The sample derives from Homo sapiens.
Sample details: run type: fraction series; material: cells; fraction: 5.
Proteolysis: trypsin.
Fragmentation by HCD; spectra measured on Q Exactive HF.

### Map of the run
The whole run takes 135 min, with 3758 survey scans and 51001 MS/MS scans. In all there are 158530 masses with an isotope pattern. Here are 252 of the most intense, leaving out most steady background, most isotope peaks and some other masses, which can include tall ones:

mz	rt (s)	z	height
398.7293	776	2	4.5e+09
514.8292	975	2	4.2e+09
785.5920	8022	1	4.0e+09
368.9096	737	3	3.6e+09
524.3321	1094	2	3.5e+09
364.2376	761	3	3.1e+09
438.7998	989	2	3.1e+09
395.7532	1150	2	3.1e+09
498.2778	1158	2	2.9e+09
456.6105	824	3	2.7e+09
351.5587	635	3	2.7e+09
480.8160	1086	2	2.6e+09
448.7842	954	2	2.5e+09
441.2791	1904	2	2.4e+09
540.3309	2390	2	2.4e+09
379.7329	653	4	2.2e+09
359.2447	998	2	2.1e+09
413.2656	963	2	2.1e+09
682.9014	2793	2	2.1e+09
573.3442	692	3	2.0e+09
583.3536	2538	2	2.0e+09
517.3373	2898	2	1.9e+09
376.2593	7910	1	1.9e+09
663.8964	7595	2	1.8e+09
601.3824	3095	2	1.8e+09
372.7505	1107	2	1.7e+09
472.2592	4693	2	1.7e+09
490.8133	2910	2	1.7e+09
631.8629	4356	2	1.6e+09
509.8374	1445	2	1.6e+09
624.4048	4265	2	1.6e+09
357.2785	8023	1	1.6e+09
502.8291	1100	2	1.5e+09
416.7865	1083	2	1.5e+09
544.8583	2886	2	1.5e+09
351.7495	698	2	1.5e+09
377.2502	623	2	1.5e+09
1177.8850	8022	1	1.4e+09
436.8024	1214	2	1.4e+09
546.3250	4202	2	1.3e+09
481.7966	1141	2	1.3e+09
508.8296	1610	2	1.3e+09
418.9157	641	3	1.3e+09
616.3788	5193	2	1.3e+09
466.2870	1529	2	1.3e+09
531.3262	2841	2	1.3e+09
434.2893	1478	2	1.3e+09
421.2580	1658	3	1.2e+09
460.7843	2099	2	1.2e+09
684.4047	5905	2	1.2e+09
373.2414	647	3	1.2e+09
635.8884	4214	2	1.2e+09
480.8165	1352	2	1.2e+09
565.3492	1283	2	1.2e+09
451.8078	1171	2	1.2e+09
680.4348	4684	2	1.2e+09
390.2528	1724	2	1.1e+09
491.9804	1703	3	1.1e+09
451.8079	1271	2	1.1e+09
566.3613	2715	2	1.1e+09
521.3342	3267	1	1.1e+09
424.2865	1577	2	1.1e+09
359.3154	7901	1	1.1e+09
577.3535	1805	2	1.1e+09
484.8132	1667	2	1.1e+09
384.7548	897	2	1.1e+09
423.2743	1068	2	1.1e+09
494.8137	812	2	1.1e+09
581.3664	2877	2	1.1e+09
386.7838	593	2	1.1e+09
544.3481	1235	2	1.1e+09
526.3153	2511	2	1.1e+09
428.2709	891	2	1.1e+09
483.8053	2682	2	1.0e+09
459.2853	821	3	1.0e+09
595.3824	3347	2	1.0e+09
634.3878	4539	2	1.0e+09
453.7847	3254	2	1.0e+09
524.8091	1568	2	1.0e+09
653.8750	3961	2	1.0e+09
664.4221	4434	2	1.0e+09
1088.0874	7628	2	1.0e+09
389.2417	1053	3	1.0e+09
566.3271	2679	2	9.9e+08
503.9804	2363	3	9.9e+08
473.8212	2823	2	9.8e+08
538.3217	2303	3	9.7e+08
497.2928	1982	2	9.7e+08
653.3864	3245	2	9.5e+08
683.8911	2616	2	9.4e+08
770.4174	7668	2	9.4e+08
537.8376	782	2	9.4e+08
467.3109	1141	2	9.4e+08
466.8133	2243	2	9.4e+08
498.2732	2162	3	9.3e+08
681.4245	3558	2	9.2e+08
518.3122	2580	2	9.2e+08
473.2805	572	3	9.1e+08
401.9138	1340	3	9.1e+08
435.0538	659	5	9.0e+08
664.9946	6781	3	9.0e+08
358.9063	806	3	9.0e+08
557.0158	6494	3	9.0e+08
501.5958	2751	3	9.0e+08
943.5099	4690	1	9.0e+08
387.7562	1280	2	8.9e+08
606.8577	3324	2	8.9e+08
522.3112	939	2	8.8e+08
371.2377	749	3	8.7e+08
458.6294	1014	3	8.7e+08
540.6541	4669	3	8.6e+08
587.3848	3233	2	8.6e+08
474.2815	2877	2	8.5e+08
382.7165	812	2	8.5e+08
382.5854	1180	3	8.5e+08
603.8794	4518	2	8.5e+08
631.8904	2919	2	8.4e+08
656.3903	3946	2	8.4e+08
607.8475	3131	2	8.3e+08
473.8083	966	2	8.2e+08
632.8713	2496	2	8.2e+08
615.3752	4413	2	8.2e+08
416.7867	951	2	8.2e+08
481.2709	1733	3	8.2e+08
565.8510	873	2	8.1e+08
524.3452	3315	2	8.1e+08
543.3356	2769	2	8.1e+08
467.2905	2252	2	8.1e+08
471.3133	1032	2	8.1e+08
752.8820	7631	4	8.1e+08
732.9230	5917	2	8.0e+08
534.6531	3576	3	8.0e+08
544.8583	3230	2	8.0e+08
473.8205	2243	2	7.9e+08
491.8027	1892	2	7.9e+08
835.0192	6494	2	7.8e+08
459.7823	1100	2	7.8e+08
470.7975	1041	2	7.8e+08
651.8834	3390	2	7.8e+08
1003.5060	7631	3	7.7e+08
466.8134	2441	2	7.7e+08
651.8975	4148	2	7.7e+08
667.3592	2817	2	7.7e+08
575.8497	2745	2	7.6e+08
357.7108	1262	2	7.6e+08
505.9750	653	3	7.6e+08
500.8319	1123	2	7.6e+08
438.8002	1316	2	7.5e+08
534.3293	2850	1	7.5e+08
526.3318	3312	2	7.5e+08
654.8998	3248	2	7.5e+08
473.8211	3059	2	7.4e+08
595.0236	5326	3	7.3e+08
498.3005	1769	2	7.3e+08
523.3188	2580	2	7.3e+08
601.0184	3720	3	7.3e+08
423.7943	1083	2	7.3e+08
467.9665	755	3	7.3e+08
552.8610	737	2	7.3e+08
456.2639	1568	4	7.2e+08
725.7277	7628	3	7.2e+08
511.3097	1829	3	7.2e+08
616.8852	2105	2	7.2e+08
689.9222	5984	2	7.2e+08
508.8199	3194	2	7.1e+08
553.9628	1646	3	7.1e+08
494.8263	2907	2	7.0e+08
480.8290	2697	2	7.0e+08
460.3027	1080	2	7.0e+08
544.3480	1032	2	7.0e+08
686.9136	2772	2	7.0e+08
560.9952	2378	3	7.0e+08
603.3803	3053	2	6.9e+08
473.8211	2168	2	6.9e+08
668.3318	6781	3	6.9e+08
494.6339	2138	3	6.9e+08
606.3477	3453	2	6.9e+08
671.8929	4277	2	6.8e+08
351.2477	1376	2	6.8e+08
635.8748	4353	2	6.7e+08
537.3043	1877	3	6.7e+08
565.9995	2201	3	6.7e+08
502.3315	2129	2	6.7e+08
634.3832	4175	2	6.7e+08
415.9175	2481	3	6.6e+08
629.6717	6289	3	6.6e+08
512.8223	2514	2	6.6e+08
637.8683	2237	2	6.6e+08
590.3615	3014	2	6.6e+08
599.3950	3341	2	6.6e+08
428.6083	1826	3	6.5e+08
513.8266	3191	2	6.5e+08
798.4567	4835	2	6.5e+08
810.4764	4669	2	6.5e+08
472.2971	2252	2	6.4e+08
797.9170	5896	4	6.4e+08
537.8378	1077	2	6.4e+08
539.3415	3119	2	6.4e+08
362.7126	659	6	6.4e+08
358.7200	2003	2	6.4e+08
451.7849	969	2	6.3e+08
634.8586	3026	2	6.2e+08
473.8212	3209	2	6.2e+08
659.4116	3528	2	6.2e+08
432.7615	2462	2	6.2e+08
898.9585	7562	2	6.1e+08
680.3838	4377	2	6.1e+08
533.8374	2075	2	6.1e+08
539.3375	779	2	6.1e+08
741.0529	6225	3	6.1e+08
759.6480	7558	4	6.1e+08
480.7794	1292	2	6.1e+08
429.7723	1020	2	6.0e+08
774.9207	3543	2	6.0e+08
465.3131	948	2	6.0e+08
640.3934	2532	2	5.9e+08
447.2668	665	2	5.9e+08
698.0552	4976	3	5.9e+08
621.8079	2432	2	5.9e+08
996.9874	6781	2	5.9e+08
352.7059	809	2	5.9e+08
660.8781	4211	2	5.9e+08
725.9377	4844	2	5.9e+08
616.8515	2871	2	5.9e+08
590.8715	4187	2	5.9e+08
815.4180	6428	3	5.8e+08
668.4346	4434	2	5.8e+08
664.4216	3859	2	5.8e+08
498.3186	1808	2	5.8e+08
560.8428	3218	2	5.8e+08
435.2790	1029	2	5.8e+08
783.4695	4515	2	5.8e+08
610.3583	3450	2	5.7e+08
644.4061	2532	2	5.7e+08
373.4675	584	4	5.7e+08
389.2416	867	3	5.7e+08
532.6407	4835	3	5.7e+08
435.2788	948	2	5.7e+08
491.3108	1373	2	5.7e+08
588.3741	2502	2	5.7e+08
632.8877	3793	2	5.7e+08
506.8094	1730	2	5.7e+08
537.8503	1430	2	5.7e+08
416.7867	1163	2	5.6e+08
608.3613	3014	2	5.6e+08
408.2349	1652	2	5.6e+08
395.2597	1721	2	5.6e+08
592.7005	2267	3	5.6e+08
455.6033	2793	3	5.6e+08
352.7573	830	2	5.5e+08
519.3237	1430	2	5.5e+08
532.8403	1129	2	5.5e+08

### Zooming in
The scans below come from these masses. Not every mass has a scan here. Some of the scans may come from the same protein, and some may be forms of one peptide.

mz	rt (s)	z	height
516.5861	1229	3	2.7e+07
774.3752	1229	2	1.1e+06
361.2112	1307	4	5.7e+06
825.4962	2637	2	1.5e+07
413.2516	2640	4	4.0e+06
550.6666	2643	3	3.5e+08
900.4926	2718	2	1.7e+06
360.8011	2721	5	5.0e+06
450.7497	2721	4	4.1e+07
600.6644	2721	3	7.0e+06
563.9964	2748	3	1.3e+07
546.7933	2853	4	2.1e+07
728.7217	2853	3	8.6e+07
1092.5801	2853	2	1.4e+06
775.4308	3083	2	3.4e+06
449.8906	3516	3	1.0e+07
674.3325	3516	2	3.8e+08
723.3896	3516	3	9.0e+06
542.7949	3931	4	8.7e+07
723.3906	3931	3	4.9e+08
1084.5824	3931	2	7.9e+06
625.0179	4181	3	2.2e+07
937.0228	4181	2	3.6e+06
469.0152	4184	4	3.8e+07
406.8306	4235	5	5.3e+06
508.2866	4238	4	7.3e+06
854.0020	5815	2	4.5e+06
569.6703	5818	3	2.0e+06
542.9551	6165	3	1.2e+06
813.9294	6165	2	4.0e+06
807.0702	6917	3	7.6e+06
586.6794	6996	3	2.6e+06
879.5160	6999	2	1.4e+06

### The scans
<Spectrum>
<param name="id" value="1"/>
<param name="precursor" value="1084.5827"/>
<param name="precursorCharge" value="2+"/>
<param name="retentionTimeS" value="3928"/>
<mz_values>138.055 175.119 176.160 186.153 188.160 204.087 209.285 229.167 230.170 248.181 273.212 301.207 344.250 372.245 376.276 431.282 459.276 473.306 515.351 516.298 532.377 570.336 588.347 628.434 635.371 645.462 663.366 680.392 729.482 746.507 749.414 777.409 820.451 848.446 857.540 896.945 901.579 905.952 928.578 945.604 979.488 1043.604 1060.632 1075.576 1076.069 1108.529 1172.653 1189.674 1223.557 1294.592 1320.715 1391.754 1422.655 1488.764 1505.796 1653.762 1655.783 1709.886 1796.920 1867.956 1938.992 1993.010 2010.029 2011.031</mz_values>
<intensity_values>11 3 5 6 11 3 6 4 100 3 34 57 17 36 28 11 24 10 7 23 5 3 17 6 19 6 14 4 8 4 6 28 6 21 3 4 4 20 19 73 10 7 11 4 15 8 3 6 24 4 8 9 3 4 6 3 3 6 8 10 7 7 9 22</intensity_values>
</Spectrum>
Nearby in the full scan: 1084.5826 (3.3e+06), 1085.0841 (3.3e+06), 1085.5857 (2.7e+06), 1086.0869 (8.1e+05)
Peak labels: tag ion at 230.170; a1 at 273.212; b1 at 301.207; a2 at 344.250; b2 at 372.245; y1 at 376.276; a3 at 431.282; b3 at 459.276; y2-NH3 at 515.351; b4 at 516.298; y2 at 532.377; y3-NH3 at 628.434; a5 at 635.371; y3 at 645.462; b5 at 663.366; y4-NH3 at 729.482; y4 at 746.507; a6 at 749.414; b6 at 777.409; a7 at 820.451; b7 at 848.446; y5-NH3 at 857.540; b15(2+) at 896.945; y6-NH3 at 928.578; y6 at 945.604; b8 at 979.488; y7-NH3 at 1043.604; y7 at 1060.632; precursor-H2O(2+) at 1075.576; precursor-NH3(2+) at 1076.069; b9 at 1108.529; y8-NH3 at 1172.653; y8 at 1189.674; b10 at 1223.557; b11 at 1294.592; y9 at 1320.715; y10 at 1391.754; b12 at 1422.655; y11-NH3 at 1488.764; y11 at 1505.796; y13 at 1709.886; y14 at 1796.920; y15 at 1867.956
Sequence: (+229.16)-AASGFNAMEDAQTLRK(+229.16) (almost certain)
From: Annexin A4 (ANXA4, P09525)

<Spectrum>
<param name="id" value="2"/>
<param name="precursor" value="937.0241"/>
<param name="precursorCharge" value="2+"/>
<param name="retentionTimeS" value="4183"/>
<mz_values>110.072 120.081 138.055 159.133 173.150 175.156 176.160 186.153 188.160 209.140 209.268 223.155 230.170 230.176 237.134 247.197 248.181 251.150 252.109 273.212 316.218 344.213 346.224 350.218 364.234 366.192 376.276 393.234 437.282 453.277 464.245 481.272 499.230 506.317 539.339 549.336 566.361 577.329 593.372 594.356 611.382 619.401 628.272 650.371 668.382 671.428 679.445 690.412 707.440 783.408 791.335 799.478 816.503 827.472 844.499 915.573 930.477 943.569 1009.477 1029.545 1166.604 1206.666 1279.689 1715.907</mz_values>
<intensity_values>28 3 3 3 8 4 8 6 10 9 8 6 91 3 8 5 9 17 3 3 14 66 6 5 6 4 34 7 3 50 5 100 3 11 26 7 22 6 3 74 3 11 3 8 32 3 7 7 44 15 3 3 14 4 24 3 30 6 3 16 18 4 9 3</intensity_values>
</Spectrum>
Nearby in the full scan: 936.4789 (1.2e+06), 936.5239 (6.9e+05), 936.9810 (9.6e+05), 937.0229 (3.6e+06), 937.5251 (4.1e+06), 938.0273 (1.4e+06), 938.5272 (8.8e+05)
Peak labels: imm(H) at 110.072; imm(F) at 120.081; internal HV-CO at 209.140; internal HL-CO at 223.155; tag ion at 230.170; internal HV at 237.134; internal HL at 251.150; a1 at 316.218; b1 at 344.213; internal LHV at 350.218; internal HLL at 364.234; y1 at 376.276; a2 at 453.277; b2-NH3 at 464.245; b2 at 481.272; internal HVFD at 499.230; y2 at 539.339; a3 at 566.361; b3-NH3 at 577.329; b3 at 594.356; y3-H2O at 650.371; y3 at 668.382; a4 at 679.445; b4-NH3 at 690.412; b4 at 707.440; y4 at 783.408; a5 at 816.503; b5-NH3 at 827.472; b5 at 844.499; a6 at 915.573; y5 at 930.477; b6 at 943.569; y6 at 1029.545; y7 at 1166.604; y8 at 1279.689
Sequence: (+229.16)-NHLLHVFDEYK(+229.16) (almost certain)
From: Annexin A4 (ANXA4, P09525)

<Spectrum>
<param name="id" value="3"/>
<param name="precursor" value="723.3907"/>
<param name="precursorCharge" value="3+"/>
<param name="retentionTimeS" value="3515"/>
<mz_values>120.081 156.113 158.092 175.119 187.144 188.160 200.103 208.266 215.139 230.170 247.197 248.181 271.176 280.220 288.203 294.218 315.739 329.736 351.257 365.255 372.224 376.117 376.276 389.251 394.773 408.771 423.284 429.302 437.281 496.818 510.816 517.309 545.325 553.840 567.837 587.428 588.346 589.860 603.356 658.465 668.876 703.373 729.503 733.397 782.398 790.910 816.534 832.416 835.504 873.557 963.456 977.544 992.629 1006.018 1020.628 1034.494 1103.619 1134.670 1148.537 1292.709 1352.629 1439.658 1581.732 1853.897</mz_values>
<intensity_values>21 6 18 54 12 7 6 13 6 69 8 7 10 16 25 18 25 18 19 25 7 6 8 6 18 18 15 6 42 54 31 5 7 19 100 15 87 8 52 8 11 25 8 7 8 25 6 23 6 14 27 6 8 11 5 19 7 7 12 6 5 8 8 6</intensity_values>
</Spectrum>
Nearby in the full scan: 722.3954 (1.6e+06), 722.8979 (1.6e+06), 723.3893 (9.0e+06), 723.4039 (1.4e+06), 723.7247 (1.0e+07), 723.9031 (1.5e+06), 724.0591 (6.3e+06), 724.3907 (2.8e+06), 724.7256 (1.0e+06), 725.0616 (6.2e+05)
Peak labels: imm(F) at 120.081; y1-NH3 at 158.092; y1 at 175.119; internal TL-CO at 187.144; internal AQ at 200.103; internal TL at 215.139; tag ion at 230.170; y2-NH3 at 271.176; y2 at 288.203; b1(2+) at 294.218; b2(2+) at 329.736; b3(2+) at 365.255; y3-NH3 at 372.224; internal MED at 376.117; y3 at 389.251; b4(2+) at 408.771; b5(2+) at 437.281; b6(2+) at 510.816; y4 at 517.309; b7(2+) at 567.837; b1 at 587.428; y5 at 588.346; b8(2+) at 603.356; b2 at 658.465; b9(2+) at 668.876; y6 at 703.373; b3 at 729.503; b10(2+) at 733.397; b11-NH3(2+) at 782.398; b11(2+) at 790.910; b4 at 816.534; y7 at 832.416; b5 at 873.557; y8 at 963.456; a6 at 992.629; b6 at 1020.628; y9 at 1034.494; b7 at 1134.670; y10 at 1148.537; y12 at 1352.629; y13 at 1439.658; y15 at 1581.732
Sequence: (+229.16)-K(+229.16)AASGFNAMEDAQTLR (almost certain)
From: Annexin A4 (ANXA4, P09525)

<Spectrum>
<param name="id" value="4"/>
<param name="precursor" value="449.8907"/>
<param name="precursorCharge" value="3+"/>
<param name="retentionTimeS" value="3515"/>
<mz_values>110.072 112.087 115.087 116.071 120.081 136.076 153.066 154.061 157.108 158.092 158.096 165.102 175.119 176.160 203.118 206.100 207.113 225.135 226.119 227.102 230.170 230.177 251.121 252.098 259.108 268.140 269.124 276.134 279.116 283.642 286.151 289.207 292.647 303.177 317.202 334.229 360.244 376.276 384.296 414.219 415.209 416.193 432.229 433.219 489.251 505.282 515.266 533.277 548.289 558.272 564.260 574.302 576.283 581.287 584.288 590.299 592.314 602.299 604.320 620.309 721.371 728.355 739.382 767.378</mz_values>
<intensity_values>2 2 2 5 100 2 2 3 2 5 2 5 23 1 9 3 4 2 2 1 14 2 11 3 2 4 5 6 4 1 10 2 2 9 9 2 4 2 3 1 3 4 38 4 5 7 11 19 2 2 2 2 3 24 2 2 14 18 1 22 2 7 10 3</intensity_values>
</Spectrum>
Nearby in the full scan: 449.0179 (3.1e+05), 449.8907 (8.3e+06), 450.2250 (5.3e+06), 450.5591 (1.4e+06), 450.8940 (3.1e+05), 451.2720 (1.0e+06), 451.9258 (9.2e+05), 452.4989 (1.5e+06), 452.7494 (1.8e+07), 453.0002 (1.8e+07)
Peak labels: imm(R-NH3) at 112.087; imm(F) at 120.081; y1-H2O at 157.108; y1-NH3 at 158.092; y1 at 175.119; tag ion at 230.170; internal FM-CO at 251.121; internal FQ at 276.134; internal FM at 279.116; y2-NH3 at 286.151; a1 at 289.207; y2 at 303.177; b1 at 317.202; b2-H2O at 414.219; b2 at 432.229; y3-NH3 at 433.219; a3 at 505.282; b3-H2O at 515.266; b3 at 533.277; y4-NH3 at 564.260; y4 at 581.287; a4 at 592.314; b4-H2O at 602.299; b4 at 620.309; y5 at 728.355; a5 at 739.382; b5 at 767.378
Sequence: (+229.16)-SDTSFMFQR (almost certain)
From: Annexin A4 (ANXA4, P09525)

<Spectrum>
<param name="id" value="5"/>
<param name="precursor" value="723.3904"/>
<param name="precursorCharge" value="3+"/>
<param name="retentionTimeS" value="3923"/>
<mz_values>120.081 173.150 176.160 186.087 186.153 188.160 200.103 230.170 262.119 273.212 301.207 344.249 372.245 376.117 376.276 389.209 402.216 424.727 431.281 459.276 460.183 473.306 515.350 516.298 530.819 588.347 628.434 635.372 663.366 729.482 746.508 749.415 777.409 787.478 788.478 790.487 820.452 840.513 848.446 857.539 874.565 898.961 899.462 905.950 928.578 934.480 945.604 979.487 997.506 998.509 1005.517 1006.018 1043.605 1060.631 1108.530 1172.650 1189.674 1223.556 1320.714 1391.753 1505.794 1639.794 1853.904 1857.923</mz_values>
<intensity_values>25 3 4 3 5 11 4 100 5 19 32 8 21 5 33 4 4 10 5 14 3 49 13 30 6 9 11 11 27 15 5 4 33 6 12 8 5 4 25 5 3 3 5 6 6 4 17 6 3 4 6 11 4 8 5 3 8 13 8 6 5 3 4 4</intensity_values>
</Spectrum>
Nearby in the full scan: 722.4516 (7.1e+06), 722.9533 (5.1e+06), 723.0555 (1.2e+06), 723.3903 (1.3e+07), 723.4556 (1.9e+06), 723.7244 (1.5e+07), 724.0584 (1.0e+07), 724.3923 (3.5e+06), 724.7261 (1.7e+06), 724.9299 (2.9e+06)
The same neutral mass as scan 1, in a different charge state and at about the same time. Recurring here: scan 1's y1, y4, y6, y7, y8, y9, y10 and y11.
Peak labels: imm(F) at 120.081; internal NA at 186.087; internal AQ at 200.103; tag ion at 230.170; internal FN at 262.119; a1 at 273.212; b1 at 301.207; a2 at 344.249; b2 at 372.245; internal MED at 376.117; y1 at 376.276; a3 at 431.281; b3 at 459.276; y6(2+) at 473.306; y2-NH3 at 515.350; b4 at 516.298; y7(2+) at 530.819; y3-NH3 at 628.434; a5 at 635.372; b5 at 663.366; y4-NH3 at 729.482; y4 at 746.508; a6 at 749.415; b6 at 777.409; a7 at 820.452; b7 at 848.446; y5-NH3 at 857.539; y5 at 874.565; y14(2+) at 898.961; y14(2+)+i at 899.462; y6-NH3 at 928.578; y15(2+) at 934.480; y6 at 945.604; b8 at 979.487; y7-NH3 at 1043.605; y7 at 1060.631; b9 at 1108.530; y8-NH3 at 1172.650; y8 at 1189.674; b10 at 1223.556; y9 at 1320.714; y10 at 1391.753; y11 at 1505.794
Sequence: (+229.16)-AASGFNAMEDAQTLRK(+229.16) (almost certain)
From: Annexin A4 (ANXA4, P09525)

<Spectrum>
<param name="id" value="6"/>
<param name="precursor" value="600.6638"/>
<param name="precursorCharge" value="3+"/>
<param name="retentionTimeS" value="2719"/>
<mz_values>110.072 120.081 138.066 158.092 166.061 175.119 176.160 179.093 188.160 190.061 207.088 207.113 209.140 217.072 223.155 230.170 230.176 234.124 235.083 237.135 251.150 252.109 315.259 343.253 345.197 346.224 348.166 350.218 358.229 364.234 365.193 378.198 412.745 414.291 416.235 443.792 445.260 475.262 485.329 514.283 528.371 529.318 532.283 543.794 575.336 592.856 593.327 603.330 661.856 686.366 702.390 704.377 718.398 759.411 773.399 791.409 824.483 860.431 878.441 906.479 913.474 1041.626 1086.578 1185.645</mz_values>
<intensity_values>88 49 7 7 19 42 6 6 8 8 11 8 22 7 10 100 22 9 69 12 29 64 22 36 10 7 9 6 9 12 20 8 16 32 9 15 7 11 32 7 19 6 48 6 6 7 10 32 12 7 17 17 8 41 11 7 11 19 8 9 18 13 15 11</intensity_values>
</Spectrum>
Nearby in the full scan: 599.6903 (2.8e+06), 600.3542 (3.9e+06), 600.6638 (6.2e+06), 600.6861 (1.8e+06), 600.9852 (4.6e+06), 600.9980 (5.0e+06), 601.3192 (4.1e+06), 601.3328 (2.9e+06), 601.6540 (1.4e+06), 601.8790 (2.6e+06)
Peak labels: imm(H) at 110.072; imm(F) at 120.081; y1-NH3 at 158.092; y1 at 175.119; tag ion at 230.170; b2-NH3 at 235.083; b2 at 252.109; b3-NH3 at 348.166; internal LHV at 350.218; internal HLL at 364.234; b3 at 365.193; y4(2+) at 412.745; y6(2+) at 543.794; y7(2+) at 593.327; y8(2+) at 661.856; y9(2+) at 718.398; y4 at 824.483; y6 at 1086.578; y7 at 1185.645
Sequence: NHLLHVFDEYK(+229.16)R (almost certain)
From: Annexin A4 (ANXA4, P09525)

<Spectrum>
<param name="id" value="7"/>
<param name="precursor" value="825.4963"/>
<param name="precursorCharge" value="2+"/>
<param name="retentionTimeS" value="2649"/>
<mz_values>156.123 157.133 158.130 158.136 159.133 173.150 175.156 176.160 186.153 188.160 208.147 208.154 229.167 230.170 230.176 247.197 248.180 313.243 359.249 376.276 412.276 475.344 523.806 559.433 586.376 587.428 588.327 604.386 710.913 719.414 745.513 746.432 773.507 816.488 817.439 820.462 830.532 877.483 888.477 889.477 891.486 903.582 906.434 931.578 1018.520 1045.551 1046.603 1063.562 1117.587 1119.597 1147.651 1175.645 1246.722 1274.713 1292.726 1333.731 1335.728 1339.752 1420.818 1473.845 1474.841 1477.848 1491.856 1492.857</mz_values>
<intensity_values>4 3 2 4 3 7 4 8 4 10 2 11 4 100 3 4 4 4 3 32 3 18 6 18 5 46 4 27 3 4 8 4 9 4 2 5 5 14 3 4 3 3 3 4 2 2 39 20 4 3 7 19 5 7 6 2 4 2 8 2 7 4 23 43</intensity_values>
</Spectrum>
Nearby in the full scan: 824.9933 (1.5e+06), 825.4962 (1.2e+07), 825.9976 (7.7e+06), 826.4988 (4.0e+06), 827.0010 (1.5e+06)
Peak labels: tag ion at 230.170; y1-NH3 at 359.249; y1 at 376.276; y2 at 475.344; b5(2+) at 523.806; a1 at 559.433; y3-H2O at 586.376; b1 at 587.428; b6(2+) at 588.327; y3 at 604.386; y4 at 719.414; a2 at 745.513; b2 at 773.507; precursor-H2O(2+) at 816.488; y5 at 820.462; b3 at 830.532; y6 at 877.483; a4 at 903.582; b4 at 931.578; y7-H2O at 1045.551; b5 at 1046.603; y7 at 1063.562; a6 at 1147.651; b6 at 1175.645; a7 at 1246.722; b7 at 1274.713
Sequence: (+229.16)-K(+229.16)WGTDEVK(+229.16) (almost certain)
From: Annexin A4 (ANXA4, P09525)

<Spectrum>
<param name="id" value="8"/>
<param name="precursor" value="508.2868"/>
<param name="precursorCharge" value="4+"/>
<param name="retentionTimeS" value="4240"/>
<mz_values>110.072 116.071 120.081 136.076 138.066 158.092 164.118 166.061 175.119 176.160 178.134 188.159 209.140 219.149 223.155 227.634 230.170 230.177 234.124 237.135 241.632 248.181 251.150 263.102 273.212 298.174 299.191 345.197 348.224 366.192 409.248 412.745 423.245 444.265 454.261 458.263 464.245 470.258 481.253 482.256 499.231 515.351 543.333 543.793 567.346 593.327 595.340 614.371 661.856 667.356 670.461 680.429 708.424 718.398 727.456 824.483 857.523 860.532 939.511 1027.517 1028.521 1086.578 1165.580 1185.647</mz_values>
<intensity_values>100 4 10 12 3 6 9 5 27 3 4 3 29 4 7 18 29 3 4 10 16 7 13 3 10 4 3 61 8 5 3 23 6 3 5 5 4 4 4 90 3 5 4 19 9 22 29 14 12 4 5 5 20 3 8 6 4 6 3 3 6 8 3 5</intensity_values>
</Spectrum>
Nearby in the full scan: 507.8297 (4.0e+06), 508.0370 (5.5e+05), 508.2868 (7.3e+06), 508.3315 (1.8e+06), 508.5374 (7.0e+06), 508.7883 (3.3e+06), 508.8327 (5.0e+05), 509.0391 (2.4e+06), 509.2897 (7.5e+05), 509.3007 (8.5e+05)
Compared with scan 6, the neutral mass is about 230.15 Da heavier. Shared peaks include scan 6's y4, y4(2+), y6, y6(2+), y7, y7(2+), y8(2+) and y9(2+). Moved by the same mass: that scan's b2 to 482.256, b3 to 595.340.
Peak labels: imm(H) at 110.072; imm(F) at 120.081; imm(Y) at 136.076; y1-NH3 at 158.092; y1 at 175.119; internal HV-CO at 209.140; internal HL-CO at 223.155; tag ion at 230.170; internal HV at 237.135; b2(2+) at 241.632; internal HL at 251.150; internal FD at 263.102; b3(2+) at 298.174; b1 at 345.197; y3(2+) at 348.224; y4(2+) at 412.745; b5(2+) at 423.245; a2 at 454.261; b2-H2O at 464.245; y5(2+) at 470.258; b2 at 482.256; internal HVFD at 499.231; y2-NH3 at 515.351; y6(2+) at 543.793; a3 at 567.346; y7(2+) at 593.327; b3 at 595.340; y8(2+) at 661.856; a4 at 680.429; b4 at 708.424; y9(2+) at 718.398; y4 at 824.483; y5 at 939.511; y6 at 1086.578; y7 at 1185.647
Sequence: (+229.16)-N(+0.98)HLLHVFDEYK(+229.16)R (almost certain)
From: Annexin A4 (ANXA4, P09525)

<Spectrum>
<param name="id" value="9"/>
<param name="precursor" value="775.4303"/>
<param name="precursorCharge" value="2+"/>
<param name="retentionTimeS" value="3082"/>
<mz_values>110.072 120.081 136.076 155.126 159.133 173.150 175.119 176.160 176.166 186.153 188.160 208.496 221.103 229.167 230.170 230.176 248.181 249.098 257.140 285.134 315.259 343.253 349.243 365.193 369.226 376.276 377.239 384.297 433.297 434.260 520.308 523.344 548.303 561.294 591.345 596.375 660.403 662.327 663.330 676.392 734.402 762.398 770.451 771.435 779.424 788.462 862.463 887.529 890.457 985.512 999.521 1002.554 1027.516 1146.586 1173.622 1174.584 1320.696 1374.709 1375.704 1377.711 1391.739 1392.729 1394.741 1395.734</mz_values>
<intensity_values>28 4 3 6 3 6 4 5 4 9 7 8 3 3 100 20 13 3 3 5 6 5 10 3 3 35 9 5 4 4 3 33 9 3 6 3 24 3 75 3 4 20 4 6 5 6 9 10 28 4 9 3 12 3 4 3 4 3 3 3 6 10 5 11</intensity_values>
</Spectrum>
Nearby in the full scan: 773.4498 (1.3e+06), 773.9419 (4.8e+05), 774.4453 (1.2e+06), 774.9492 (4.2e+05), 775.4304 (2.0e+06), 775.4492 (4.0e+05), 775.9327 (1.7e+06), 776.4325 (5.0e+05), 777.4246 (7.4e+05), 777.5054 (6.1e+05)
Peak labels: imm(H) at 110.072; imm(F) at 120.081; tag ion at 230.170; internal HF-CO at 257.140; internal HF at 285.134; a1 at 349.243; internal VQH at 365.193; y1 at 376.276; b1 at 377.239; b2 at 434.260; a3 at 520.308; y2 at 523.344; b3 at 548.303; y3 at 660.403; b4 at 663.330; a5 at 734.402; b5 at 762.398; y4-H2O at 770.451; y4-NH3 at 771.435; y4 at 788.462; a6 at 862.463; y5 at 887.529; b6 at 890.457; a7 at 999.521; y6 at 1002.554; b7 at 1027.516; a8 at 1146.586; y8 at 1173.622; b8 at 1174.584
Sequence: (+229.16)-FGNDVQHFK(+229.16) (almost certain)
From: Growth factor receptor-bound protein 2 (GRB2, P62993)

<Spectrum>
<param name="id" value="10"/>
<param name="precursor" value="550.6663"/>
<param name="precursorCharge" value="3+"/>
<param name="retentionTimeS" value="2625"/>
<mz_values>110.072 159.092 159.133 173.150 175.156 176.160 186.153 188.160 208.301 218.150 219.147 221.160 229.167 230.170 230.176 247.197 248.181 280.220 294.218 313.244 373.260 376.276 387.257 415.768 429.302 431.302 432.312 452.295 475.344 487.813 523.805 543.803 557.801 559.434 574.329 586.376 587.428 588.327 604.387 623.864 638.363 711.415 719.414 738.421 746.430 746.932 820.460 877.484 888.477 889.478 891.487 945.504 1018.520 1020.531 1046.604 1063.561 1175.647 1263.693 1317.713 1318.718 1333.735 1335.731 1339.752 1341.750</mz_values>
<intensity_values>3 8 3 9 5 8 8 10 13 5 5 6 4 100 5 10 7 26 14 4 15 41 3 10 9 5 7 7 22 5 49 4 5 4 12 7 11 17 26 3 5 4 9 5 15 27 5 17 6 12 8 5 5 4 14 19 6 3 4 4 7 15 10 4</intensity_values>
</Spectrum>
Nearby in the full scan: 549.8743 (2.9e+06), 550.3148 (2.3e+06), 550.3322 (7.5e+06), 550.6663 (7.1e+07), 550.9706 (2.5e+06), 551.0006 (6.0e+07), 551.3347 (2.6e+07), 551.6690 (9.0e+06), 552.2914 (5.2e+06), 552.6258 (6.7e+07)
Same neutral mass as scan 7, in a different charge state and at about the same time. Recurring here: scan 7's b6(2+), y1, y2, y3, y4, y5, y6 and y7.
Peak labels: imm(W) at 159.092; tag ion at 230.170; b1(2+) at 294.218; y1 at 376.276; b2(2+) at 387.257; b3(2+) at 415.768; y2 at 475.344; b5(2+) at 523.805; a1 at 559.434; y3-H2O at 586.376; b1 at 587.428; b6(2+) at 588.327; y3 at 604.387; y4 at 719.414; y5 at 820.460; y6 at 877.484; b5 at 1046.604; y7 at 1063.561; b6 at 1175.647
Sequence: (+229.16)-K(+229.16)WGTDEVK(+229.16) (almost certain)
From: Annexin A4 (ANXA4, P09525)

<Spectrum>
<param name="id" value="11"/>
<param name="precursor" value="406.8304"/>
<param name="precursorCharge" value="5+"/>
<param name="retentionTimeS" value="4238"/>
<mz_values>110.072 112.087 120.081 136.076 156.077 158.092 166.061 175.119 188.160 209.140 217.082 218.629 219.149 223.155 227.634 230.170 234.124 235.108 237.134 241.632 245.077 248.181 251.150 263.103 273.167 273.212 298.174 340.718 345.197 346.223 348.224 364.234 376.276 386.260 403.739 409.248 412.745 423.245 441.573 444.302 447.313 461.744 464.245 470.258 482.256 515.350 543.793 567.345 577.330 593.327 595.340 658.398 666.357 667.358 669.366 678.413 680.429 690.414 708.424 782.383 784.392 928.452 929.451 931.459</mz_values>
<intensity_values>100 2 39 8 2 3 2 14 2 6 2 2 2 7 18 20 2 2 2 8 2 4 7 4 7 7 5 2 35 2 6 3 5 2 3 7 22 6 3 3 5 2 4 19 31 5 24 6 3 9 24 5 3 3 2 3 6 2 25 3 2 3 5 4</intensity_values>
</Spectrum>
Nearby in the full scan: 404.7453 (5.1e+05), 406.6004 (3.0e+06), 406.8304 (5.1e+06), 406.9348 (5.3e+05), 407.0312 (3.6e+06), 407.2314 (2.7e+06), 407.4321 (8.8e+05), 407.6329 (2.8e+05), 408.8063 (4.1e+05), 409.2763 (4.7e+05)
The same neutral mass as scan 8, in a different charge state and at about the same time. The peaks in common include scan 8's b4, b5(2+), y1, y3(2+), y4(2+), y5(2+), y6(2+) and y7(2+).
Peak labels: imm(H) at 110.072; imm(R-NH3) at 112.087; imm(F) at 120.081; imm(Y) at 136.076; y1-NH3 at 158.092; y1 at 175.119; internal HV-CO at 209.140; internal DE-CO at 217.082; internal HL-CO at 223.155; tag ion at 230.170; internal FD-CO at 235.108; internal HV at 237.134; b2(2+) at 241.632; internal DE at 245.077; internal HL at 251.150; internal FD at 263.103; b3(2+) at 298.174; b1 at 345.197; y3(2+) at 348.224; internal HLL at 364.234; y4-H2O(2+) at 403.739; y4(2+) at 412.745; b5(2+) at 423.245; y8(3+) at 441.573; y5-NH3(2+) at 461.744; b2-H2O at 464.245; y5(2+) at 470.258; b2 at 482.256; y2-NH3 at 515.350; y6(2+) at 543.793; a3 at 567.345; b3-H2O at 577.330; y7(2+) at 593.327; b3 at 595.340; y3-NH3 at 678.413; a4 at 680.429; b4-H2O at 690.414; b4 at 708.424
Sequence: (+229.16)-N(+0.98)HLLHVFDEYK(+229.16)R (almost certain)
From: Annexin A4 (ANXA4, P09525)

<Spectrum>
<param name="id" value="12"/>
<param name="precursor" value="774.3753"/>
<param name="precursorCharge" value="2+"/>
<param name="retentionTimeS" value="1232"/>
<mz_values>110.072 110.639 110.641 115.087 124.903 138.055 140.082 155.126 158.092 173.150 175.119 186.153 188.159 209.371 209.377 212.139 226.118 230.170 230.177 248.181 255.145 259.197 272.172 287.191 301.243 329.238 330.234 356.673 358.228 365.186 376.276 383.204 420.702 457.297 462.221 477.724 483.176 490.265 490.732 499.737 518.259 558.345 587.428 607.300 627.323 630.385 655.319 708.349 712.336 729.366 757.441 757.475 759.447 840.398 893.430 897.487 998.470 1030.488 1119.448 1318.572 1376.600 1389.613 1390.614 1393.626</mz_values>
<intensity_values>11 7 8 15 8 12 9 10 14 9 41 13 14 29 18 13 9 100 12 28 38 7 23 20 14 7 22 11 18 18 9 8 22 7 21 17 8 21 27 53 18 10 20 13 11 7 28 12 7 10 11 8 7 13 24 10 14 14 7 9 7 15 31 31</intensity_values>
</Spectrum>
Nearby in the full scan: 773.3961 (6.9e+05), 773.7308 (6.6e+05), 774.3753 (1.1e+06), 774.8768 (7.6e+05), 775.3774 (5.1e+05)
Peak labels: imm(H) at 110.072; y1-NH3 at 158.092; y1 at 175.119; tag ion at 230.170; y2-NH3 at 255.145; a1 at 259.197; y2 at 272.172; b1 at 287.191; a2 at 330.234; b2 at 358.228; b6(2+) at 420.702; b7-H2O(2+) at 462.221; internal C(+57.02)HGQ at 483.176; a3 at 490.265; b8-H2O(2+) at 490.732; b8(2+) at 499.737; b3 at 518.259; y5 at 607.300; a4 at 627.323; b4 at 655.319; y6 at 708.349; b5 at 712.336; b6 at 840.398; y8 at 893.430; b8 at 998.470; y9 at 1030.488
Sequence: (+229.16)-GAC(+57.02)HGQTGMFPR (almost certain)
From: Growth factor receptor-bound protein 2 (GRB2, P62993)

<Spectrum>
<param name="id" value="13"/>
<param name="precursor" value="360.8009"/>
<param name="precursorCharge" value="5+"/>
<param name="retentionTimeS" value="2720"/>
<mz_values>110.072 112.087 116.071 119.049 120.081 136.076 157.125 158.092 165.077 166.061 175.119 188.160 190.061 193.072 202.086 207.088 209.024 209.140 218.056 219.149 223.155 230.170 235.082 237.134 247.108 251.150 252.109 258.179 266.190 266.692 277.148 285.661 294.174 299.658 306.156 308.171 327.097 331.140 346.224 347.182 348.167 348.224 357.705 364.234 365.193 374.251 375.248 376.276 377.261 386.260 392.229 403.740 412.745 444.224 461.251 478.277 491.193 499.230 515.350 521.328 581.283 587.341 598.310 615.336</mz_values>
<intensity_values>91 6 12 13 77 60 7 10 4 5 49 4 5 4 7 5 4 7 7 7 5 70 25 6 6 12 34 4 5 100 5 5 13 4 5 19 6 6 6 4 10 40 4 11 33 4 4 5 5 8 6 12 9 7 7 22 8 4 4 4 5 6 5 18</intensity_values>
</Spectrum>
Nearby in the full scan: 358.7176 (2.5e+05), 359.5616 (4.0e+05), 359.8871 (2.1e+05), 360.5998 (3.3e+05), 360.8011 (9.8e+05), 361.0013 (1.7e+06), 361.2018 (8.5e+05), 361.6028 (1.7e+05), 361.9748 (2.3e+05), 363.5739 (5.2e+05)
The same neutral mass as scan 6, at another charge and at about the same time. The peaks in common include that scan's b2, b3, y1 and y4(2+).
Peak labels: imm(H) at 110.072; imm(R-NH3) at 112.087; imm(F) at 120.081; imm(Y) at 136.076; y1-NH3 at 158.092; y1 at 175.119; internal HV-CO at 209.140; internal HL-CO at 223.155; tag ion at 230.170; b2-NH3 at 235.082; internal HV at 237.134; internal HL at 251.150; b2 at 252.109; y2-NH3(2+) at 258.179; y2(2+) at 266.692; b5-NH3(2+) at 299.658; b5(2+) at 308.171; b3-H2O at 347.182; b3-NH3 at 348.167; y3(2+) at 348.224; b6(2+) at 357.705; internal HLL at 364.234; b3 at 365.193; y4-H2O(2+) at 403.740; y4(2+) at 412.745; b4-NH3 at 461.251; b4 at 478.277; internal HVFD at 499.230; y2-NH3 at 515.350; internal YK(+229.16) at 521.328; a5 at 587.341; b5-NH3 at 598.310; b5 at 615.336
Sequence: NHLLHVFDEYK(+229.16)R (almost certain)
From: Annexin A4 (ANXA4, P09525)

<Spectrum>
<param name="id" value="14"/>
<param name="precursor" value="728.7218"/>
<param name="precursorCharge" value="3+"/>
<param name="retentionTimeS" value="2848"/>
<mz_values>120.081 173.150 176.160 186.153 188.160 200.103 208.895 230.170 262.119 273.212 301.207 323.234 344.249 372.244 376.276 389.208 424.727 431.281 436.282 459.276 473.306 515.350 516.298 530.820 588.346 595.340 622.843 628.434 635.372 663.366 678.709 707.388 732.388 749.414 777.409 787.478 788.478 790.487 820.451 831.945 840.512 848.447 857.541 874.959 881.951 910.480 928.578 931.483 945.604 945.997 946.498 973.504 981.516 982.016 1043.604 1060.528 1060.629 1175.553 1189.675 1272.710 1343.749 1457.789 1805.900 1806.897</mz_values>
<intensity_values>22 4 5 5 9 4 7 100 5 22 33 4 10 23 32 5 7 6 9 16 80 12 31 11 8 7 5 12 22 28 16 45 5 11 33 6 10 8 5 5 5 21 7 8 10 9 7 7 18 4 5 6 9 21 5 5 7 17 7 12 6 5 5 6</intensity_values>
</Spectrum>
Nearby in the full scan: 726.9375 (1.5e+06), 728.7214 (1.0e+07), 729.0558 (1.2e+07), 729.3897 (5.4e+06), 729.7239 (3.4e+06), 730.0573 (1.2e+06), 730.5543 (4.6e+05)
Compared with scan 1, this peptide measures about 15.99 Da heavier. Shared peaks include that scan's b4, b5, b6, b7, y1, y6, y7 and y8.
Peak labels: imm(F) at 120.081; internal AQ at 200.103; tag ion at 230.170; internal FN at 262.119; a1 at 273.212; b1 at 301.207; y3(2+) at 323.234; a2 at 344.249; b2 at 372.244; y1 at 376.276; a3 at 431.281; b3 at 459.276; y6(2+) at 473.306; y2-NH3 at 515.350; b4 at 516.298; y7(2+) at 530.820; y8(2+) at 595.340; y3-NH3 at 628.434; a5 at 635.372; b5 at 663.366; precursor-CH4SO(3+) at 707.388; a6 at 749.414; b6 at 777.409; a7 at 820.451; b7 at 848.447; y5-NH3 at 857.541; y6-NH3 at 928.578; b8-CH4SO at 931.483; y6 at 945.604; y7-NH3 at 1043.604; b9-CH4SO at 1060.528; y7 at 1060.629; b10-CH4SO at 1175.553; y8 at 1189.675; y9-CH4SO at 1272.710; y10-CH4SO at 1343.749; y11-CH4SO at 1457.789
Sequence: (+229.16)-AASGFNAM(+15.99)EDAQTLRK(+229.16) (almost certain)
From: Annexin A4 (ANXA4, P09525)

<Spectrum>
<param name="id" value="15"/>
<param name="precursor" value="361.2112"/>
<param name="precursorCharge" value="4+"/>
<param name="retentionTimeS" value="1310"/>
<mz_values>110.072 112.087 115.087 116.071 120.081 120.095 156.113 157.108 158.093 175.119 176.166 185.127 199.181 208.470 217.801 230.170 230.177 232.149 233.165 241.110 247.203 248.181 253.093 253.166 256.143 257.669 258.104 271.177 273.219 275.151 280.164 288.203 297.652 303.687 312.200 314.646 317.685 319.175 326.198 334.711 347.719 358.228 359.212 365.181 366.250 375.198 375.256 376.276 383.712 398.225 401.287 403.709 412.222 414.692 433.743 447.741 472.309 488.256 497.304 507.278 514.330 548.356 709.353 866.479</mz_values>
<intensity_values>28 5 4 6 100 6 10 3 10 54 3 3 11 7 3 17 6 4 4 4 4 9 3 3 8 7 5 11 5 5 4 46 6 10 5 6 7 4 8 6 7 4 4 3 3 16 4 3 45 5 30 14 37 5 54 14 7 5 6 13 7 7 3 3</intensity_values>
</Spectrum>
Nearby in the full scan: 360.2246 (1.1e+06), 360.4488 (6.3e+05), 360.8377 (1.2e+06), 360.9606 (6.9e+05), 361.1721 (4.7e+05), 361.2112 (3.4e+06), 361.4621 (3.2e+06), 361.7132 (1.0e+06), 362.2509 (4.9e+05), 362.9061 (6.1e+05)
Peak labels: imm(H) at 110.072; imm(R-NH3) at 112.087; imm(F) at 120.081; y1-H2O at 157.108; y1-NH3 at 158.093; y1 at 175.119; b3(3+) at 217.801; tag ion at 230.170; internal HD at 253.093; b4(3+) at 256.143; b2(2+) at 257.669; y2-NH3 at 271.177; b5(3+) at 275.151; y2 at 288.203; b3-NH3(2+) at 317.685; b3(2+) at 326.198; b1 at 358.228; b4-NH3(2+) at 375.198; b4(2+) at 383.712; y3 at 401.287; b5-NH3(2+) at 403.709; b5(2+) at 412.222; b6(2+) at 447.741; b2-NH3 at 497.304; b2 at 514.330; y4 at 548.356
Sequence: (+229.16)-QRHDGAFLIR (almost certain)
From: Growth factor receptor-bound protein 2 (GRB2, P62993)

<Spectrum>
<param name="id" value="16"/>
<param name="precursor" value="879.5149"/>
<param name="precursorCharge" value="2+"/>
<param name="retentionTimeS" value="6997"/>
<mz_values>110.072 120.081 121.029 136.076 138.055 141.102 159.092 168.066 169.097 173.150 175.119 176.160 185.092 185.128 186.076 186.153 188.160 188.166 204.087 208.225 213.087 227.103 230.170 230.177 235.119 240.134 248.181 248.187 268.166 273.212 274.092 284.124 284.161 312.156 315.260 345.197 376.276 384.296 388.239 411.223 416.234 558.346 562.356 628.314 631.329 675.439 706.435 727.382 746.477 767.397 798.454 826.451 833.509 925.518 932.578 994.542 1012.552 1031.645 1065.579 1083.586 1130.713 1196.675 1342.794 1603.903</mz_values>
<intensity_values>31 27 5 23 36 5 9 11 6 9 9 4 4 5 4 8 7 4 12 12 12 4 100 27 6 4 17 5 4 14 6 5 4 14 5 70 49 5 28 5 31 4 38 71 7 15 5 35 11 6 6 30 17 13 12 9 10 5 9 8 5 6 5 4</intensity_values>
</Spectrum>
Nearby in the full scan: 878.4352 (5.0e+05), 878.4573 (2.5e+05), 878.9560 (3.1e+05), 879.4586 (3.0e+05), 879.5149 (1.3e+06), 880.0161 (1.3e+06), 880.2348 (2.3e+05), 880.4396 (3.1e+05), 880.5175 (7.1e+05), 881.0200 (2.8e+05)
Peak labels: internal AP-CO at 141.102; imm(W) at 159.092; internal AP at 169.097; internal PD-CO at 185.092; internal AI at 185.128; internal PD at 213.087; tag ion at 230.170; internal APD at 284.124; internal PDV at 312.156; b1 at 345.197; y1 at 376.276; a2 at 388.239; internal PDVV at 411.223; b2 at 416.234; y2 at 562.356; b4 at 628.314; y3 at 675.439; b5 at 727.382; y4 at 746.477; a6 at 798.454; b6 at 826.451; y5 at 833.509; b7 at 925.518; y6 at 932.578; b8-H2O at 994.542; b8 at 1012.552; y7 at 1031.645; b9-H2O at 1065.579; b9 at 1083.586; y8 at 1130.713; b10 at 1196.675; y10 at 1342.794
Sequence: (+229.16)-DAPDVVVSAIWK(+229.16) (almost certain)
From: Telomere-associated protein RIF1 (RIF1, Q5UIP0)

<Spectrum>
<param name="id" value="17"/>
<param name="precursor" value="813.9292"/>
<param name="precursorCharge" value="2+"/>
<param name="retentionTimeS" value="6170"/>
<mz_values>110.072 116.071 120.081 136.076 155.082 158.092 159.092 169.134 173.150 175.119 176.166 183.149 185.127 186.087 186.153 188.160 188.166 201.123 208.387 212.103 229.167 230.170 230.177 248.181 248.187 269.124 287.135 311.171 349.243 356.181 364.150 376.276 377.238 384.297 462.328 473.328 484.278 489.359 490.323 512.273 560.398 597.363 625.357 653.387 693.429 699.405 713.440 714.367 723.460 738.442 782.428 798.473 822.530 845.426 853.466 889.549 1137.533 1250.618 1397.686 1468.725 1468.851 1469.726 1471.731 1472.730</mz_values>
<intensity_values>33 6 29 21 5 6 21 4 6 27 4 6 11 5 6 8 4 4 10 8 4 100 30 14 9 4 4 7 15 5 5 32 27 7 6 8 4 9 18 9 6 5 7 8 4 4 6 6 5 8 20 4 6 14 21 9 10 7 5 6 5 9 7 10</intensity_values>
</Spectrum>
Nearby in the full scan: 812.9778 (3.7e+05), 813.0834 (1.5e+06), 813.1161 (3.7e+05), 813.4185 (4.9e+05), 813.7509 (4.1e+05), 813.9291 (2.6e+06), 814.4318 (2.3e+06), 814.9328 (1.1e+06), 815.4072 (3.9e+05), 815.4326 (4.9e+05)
Peak labels: imm(F) at 120.081; imm(Y) at 136.076; y1-NH3 at 158.092; imm(W) at 159.092; y1 at 175.119; tag ion at 230.170; y2-NH3 at 287.135; a1 at 349.243; internal YEA at 364.150; b1 at 377.238; a2 at 462.328; b2 at 490.323; b3 at 653.387; b4 at 782.428; y7 at 845.426; b5 at 853.466; y9 at 1137.533; y10 at 1250.618
Sequence: (+229.16)-FIYEAWQGVER (almost certain)
From: Mapk-regulated corepressor-interacting protein 1 (MCRIP1, C9JLW8)

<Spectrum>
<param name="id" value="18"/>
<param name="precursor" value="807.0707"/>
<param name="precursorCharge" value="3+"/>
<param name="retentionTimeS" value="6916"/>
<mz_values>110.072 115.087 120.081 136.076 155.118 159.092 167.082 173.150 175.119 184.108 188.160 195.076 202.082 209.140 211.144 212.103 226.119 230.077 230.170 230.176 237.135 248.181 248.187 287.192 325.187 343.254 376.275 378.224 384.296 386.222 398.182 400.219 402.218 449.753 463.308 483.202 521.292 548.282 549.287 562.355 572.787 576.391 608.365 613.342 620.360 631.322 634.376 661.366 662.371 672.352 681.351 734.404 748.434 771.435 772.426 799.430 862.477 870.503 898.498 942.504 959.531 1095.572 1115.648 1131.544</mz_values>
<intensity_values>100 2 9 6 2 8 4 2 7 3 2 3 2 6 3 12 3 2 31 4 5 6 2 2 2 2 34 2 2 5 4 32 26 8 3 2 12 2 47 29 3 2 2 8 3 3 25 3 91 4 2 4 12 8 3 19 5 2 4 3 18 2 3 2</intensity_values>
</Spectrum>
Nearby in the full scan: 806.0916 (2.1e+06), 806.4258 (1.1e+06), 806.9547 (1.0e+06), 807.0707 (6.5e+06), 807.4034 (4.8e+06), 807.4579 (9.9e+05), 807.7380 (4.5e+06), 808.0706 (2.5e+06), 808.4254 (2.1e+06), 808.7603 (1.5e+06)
Peak labels: imm(H) at 110.072; imm(F) at 120.081; imm(W) at 159.092; internal PN-CO at 184.108; internal NS at 202.082; internal HV-CO at 209.140; internal PN at 212.103; internal DN at 230.077; tag ion at 230.170; internal HV at 237.135; b1 at 287.192; y1 at 376.275; internal PNW at 398.182; b5(2+) at 400.219; b2 at 402.218; b6(2+) at 449.753; internal HVMD at 483.202; a3 at 521.292; b3 at 549.287; y2 at 562.355; b8(2+) at 572.787; a4 at 634.376; b4 at 662.371; y3 at 748.434; a5 at 771.435; b5 at 799.430; y4 at 862.477; a6 at 870.503; b6 at 898.498; y5-NH3 at 942.504; y5 at 959.531
Sequence: (+229.16)-GDFIHVMDNSDPNWWK(+229.16) (almost certain)
From: Growth factor receptor-bound protein 2 (GRB2, P62993)

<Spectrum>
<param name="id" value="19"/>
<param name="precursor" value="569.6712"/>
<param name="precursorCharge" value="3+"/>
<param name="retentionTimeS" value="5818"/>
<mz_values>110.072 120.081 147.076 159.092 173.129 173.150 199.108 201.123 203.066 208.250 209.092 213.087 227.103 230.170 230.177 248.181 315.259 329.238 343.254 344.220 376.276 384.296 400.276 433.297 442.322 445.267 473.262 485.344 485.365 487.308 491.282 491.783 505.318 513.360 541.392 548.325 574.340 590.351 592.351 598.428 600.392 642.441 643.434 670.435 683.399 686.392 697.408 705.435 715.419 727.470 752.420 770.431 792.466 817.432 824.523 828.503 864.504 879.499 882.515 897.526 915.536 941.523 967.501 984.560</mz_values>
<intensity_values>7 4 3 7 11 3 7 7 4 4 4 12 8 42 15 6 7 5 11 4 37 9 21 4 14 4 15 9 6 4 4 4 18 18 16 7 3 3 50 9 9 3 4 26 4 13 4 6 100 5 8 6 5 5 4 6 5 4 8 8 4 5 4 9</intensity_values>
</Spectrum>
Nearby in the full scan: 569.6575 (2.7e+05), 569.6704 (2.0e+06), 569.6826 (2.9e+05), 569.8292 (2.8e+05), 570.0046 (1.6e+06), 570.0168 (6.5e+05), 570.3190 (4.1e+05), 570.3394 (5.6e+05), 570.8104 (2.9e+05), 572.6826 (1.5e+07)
Peak labels: internal IS-CO at 173.129; internal IS at 201.123; internal SD at 203.066; tag ion at 230.170; a1 at 315.259; b1 at 343.254; y1 at 376.276; b2 at 400.276; a3 at 485.365; y2-H2O at 487.308; y2 at 505.318; b3 at 513.360; y3-H2O at 574.340; y3 at 592.351; b4 at 600.392; b5-H2O at 697.408; y4 at 705.435; b5 at 715.419; y5 at 792.466; b6 at 828.503; y6 at 879.499; b7-H2O at 897.526; b7 at 915.536; b8-H2O at 984.560
Sequence: (+229.16)-IGISDISSLSEK(+229.16) (almost certain)
From: Telomere-associated protein RIF1 (RIF1, Q5UIP0)

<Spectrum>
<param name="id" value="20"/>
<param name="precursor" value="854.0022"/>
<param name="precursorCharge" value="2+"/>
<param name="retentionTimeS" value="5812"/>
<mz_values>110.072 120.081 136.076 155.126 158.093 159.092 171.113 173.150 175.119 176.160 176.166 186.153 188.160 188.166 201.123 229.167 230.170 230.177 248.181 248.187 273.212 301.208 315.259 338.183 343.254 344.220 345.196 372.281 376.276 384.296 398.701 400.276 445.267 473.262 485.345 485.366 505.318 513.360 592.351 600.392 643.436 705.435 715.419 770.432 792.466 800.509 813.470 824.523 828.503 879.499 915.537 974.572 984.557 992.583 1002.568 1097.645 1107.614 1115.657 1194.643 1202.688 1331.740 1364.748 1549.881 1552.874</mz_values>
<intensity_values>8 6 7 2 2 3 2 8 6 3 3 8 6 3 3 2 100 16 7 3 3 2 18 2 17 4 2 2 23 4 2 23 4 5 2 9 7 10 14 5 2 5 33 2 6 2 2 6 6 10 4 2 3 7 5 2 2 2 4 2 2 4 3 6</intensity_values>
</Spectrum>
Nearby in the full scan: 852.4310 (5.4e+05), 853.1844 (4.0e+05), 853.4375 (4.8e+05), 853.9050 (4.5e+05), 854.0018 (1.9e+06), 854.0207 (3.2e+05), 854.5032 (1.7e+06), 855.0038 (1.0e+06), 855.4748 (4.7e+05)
Same neutral mass as scan 19, in a different charge state and at about the same time. Recurring here: scan 19's b6, b7, y1, y2, y3, y4, y5 and y6.
Peak labels: internal GI at 171.113; internal IS at 201.123; tag ion at 230.170; a1 at 315.259; b1 at 343.254; a2 at 372.281; y1 at 376.276; b2 at 400.276; a3 at 485.366; y2 at 505.318; b3 at 513.360; y3 at 592.351; b4 at 600.392; y4 at 705.435; b5 at 715.419; y5 at 792.466; a6 at 800.509; b6 at 828.503; y6 at 879.499; b7 at 915.537; y7-H2O at 974.572; b8-H2O at 984.557; y7 at 992.583; b8 at 1002.568; b9-H2O at 1097.645; y8 at 1107.614; b9 at 1115.657; y9 at 1194.643; b10 at 1202.688; y11 at 1364.748
Sequence: (+229.16)-IGISDISSLSEK(+229.16) (almost certain)
From: Telomere-associated protein RIF1 (RIF1, Q5UIP0)

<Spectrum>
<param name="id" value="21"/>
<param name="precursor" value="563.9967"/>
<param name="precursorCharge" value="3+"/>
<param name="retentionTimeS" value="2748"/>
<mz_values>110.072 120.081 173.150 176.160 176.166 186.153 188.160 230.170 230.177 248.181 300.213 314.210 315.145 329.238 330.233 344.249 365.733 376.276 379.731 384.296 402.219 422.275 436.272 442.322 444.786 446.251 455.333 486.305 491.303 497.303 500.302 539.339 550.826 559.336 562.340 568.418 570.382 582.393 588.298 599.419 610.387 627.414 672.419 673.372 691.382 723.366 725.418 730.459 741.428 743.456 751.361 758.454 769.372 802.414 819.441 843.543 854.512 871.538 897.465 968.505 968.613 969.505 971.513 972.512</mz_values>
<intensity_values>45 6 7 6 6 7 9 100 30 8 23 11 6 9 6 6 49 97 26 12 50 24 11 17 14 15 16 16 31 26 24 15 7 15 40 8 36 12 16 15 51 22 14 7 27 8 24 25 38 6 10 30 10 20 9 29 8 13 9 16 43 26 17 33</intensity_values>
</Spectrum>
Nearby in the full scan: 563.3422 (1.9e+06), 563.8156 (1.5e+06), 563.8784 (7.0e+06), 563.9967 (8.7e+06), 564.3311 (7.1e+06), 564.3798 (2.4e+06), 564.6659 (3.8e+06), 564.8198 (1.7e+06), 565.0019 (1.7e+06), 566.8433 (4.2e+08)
Peak labels: tag ion at 230.170; b4(2+) at 314.210; y1 at 376.276; b5(2+) at 379.731; b6(2+) at 436.272; y2 at 491.303; b3-NH3 at 497.303; b7(2+) at 500.302; y3 at 562.340; a4 at 599.419; b4-NH3 at 610.387; b4 at 627.414; y4-H2O at 673.372; y4 at 691.382; a5 at 730.459; b5-NH3 at 741.428; b5 at 758.454; y5-NH3 at 802.414; y5 at 819.441; a6 at 843.543; b6-NH3 at 854.512; b6 at 871.538
Sequence: (+229.16)-RAGLMLQEADK(+229.16) (almost certain)
From: Plastin-1 (PLS1, Q14651)

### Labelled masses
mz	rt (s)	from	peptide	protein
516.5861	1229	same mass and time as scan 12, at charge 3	(+229.16)-GAC(+57.02)HGQTGMFPR	GRB2
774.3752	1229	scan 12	(+229.16)-GAC(+57.02)HGQTGMFPR	GRB2
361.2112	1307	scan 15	(+229.16)-QRHDGAFLIR	GRB2
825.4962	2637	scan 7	(+229.16)-K(+229.16)WGTDEVK(+229.16)	ANXA4
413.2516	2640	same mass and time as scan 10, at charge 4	(+229.16)-K(+229.16)WGTDEVK(+229.16)	ANXA4
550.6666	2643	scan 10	(+229.16)-K(+229.16)WGTDEVK(+229.16)	ANXA4
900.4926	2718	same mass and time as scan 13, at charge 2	NHLLHVFDEYK(+229.16)R	ANXA4
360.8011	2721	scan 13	NHLLHVFDEYK(+229.16)R	ANXA4
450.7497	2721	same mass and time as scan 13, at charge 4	NHLLHVFDEYK(+229.16)R	ANXA4
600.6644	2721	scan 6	NHLLHVFDEYK(+229.16)R	ANXA4
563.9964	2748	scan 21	(+229.16)-RAGLMLQEADK(+229.16)	PLS1
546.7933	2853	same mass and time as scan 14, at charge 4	(+229.16)-AASGFNAM(+15.99)EDAQTLRK(+229.16)	ANXA4
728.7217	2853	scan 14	(+229.16)-AASGFNAM(+15.99)EDAQTLRK(+229.16)	ANXA4
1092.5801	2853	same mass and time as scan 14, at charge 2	(+229.16)-AASGFNAM(+15.99)EDAQTLRK(+229.16)	ANXA4
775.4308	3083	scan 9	(+229.16)-FGNDVQHFK(+229.16)	GRB2
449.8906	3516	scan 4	(+229.16)-SDTSFMFQR	ANXA4
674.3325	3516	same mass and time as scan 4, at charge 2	(+229.16)-SDTSFMFQR	ANXA4
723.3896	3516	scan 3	(+229.16)-K(+229.16)AASGFNAMEDAQTLR	ANXA4
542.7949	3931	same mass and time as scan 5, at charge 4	(+229.16)-AASGFNAMEDAQTLRK(+229.16)	ANXA4
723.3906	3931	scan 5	(+229.16)-AASGFNAMEDAQTLRK(+229.16)	ANXA4
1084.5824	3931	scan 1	(+229.16)-AASGFNAMEDAQTLRK(+229.16)	ANXA4
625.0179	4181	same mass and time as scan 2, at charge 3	(+229.16)-NHLLHVFDEYK(+229.16)	ANXA4
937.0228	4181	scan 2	(+229.16)-NHLLHVFDEYK(+229.16)	ANXA4
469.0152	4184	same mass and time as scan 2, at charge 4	(+229.16)-NHLLHVFDEYK(+229.16)	ANXA4
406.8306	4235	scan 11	(+229.16)-N(+0.98)HLLHVFDEYK(+229.16)R	ANXA4
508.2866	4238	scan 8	(+229.16)-N(+0.98)HLLHVFDEYK(+229.16)R	ANXA4
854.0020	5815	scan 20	(+229.16)-IGISDISSLSEK(+229.16)	RIF1
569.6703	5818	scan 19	(+229.16)-IGISDISSLSEK(+229.16)	RIF1
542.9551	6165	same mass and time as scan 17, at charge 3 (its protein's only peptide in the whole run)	(+229.16)-FIYEAWQGVER	MCRIP1 (rests on one peptide)
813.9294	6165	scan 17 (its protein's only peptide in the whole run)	(+229.16)-FIYEAWQGVER	MCRIP1 (rests on one peptide)
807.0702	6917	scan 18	(+229.16)-GDFIHVMDNSDPNWWK(+229.16)	GRB2
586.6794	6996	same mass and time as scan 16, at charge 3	(+229.16)-DAPDVVVSAIWK(+229.16)	RIF1
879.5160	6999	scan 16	(+229.16)-DAPDVVVSAIWK(+229.16)	RIF1

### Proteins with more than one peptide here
- Scans 1, 2, 3, 4, 5, 6, 7, 8, 10, 11, 13 and 14: 6 peptides of Annexin A4 (ANXA4, P09525). These scans cover residues 9-25, 142-150, 185-192 and 203-214 of its 319 residues.
- Scans 9, 12, 15 and 18: 4 peptides of Growth factor receptor-bound protein 2 (GRB2, P62993). These scans cover residues 77-86, 101-109 and 180-207 of its 217 residues.
- Scans 16, 19 and 20: 2 peptides of Telomere-associated protein RIF1 (RIF1, Q5UIP0). These scans cover residues 492-503 and 1700-1711 of its 2472 residues.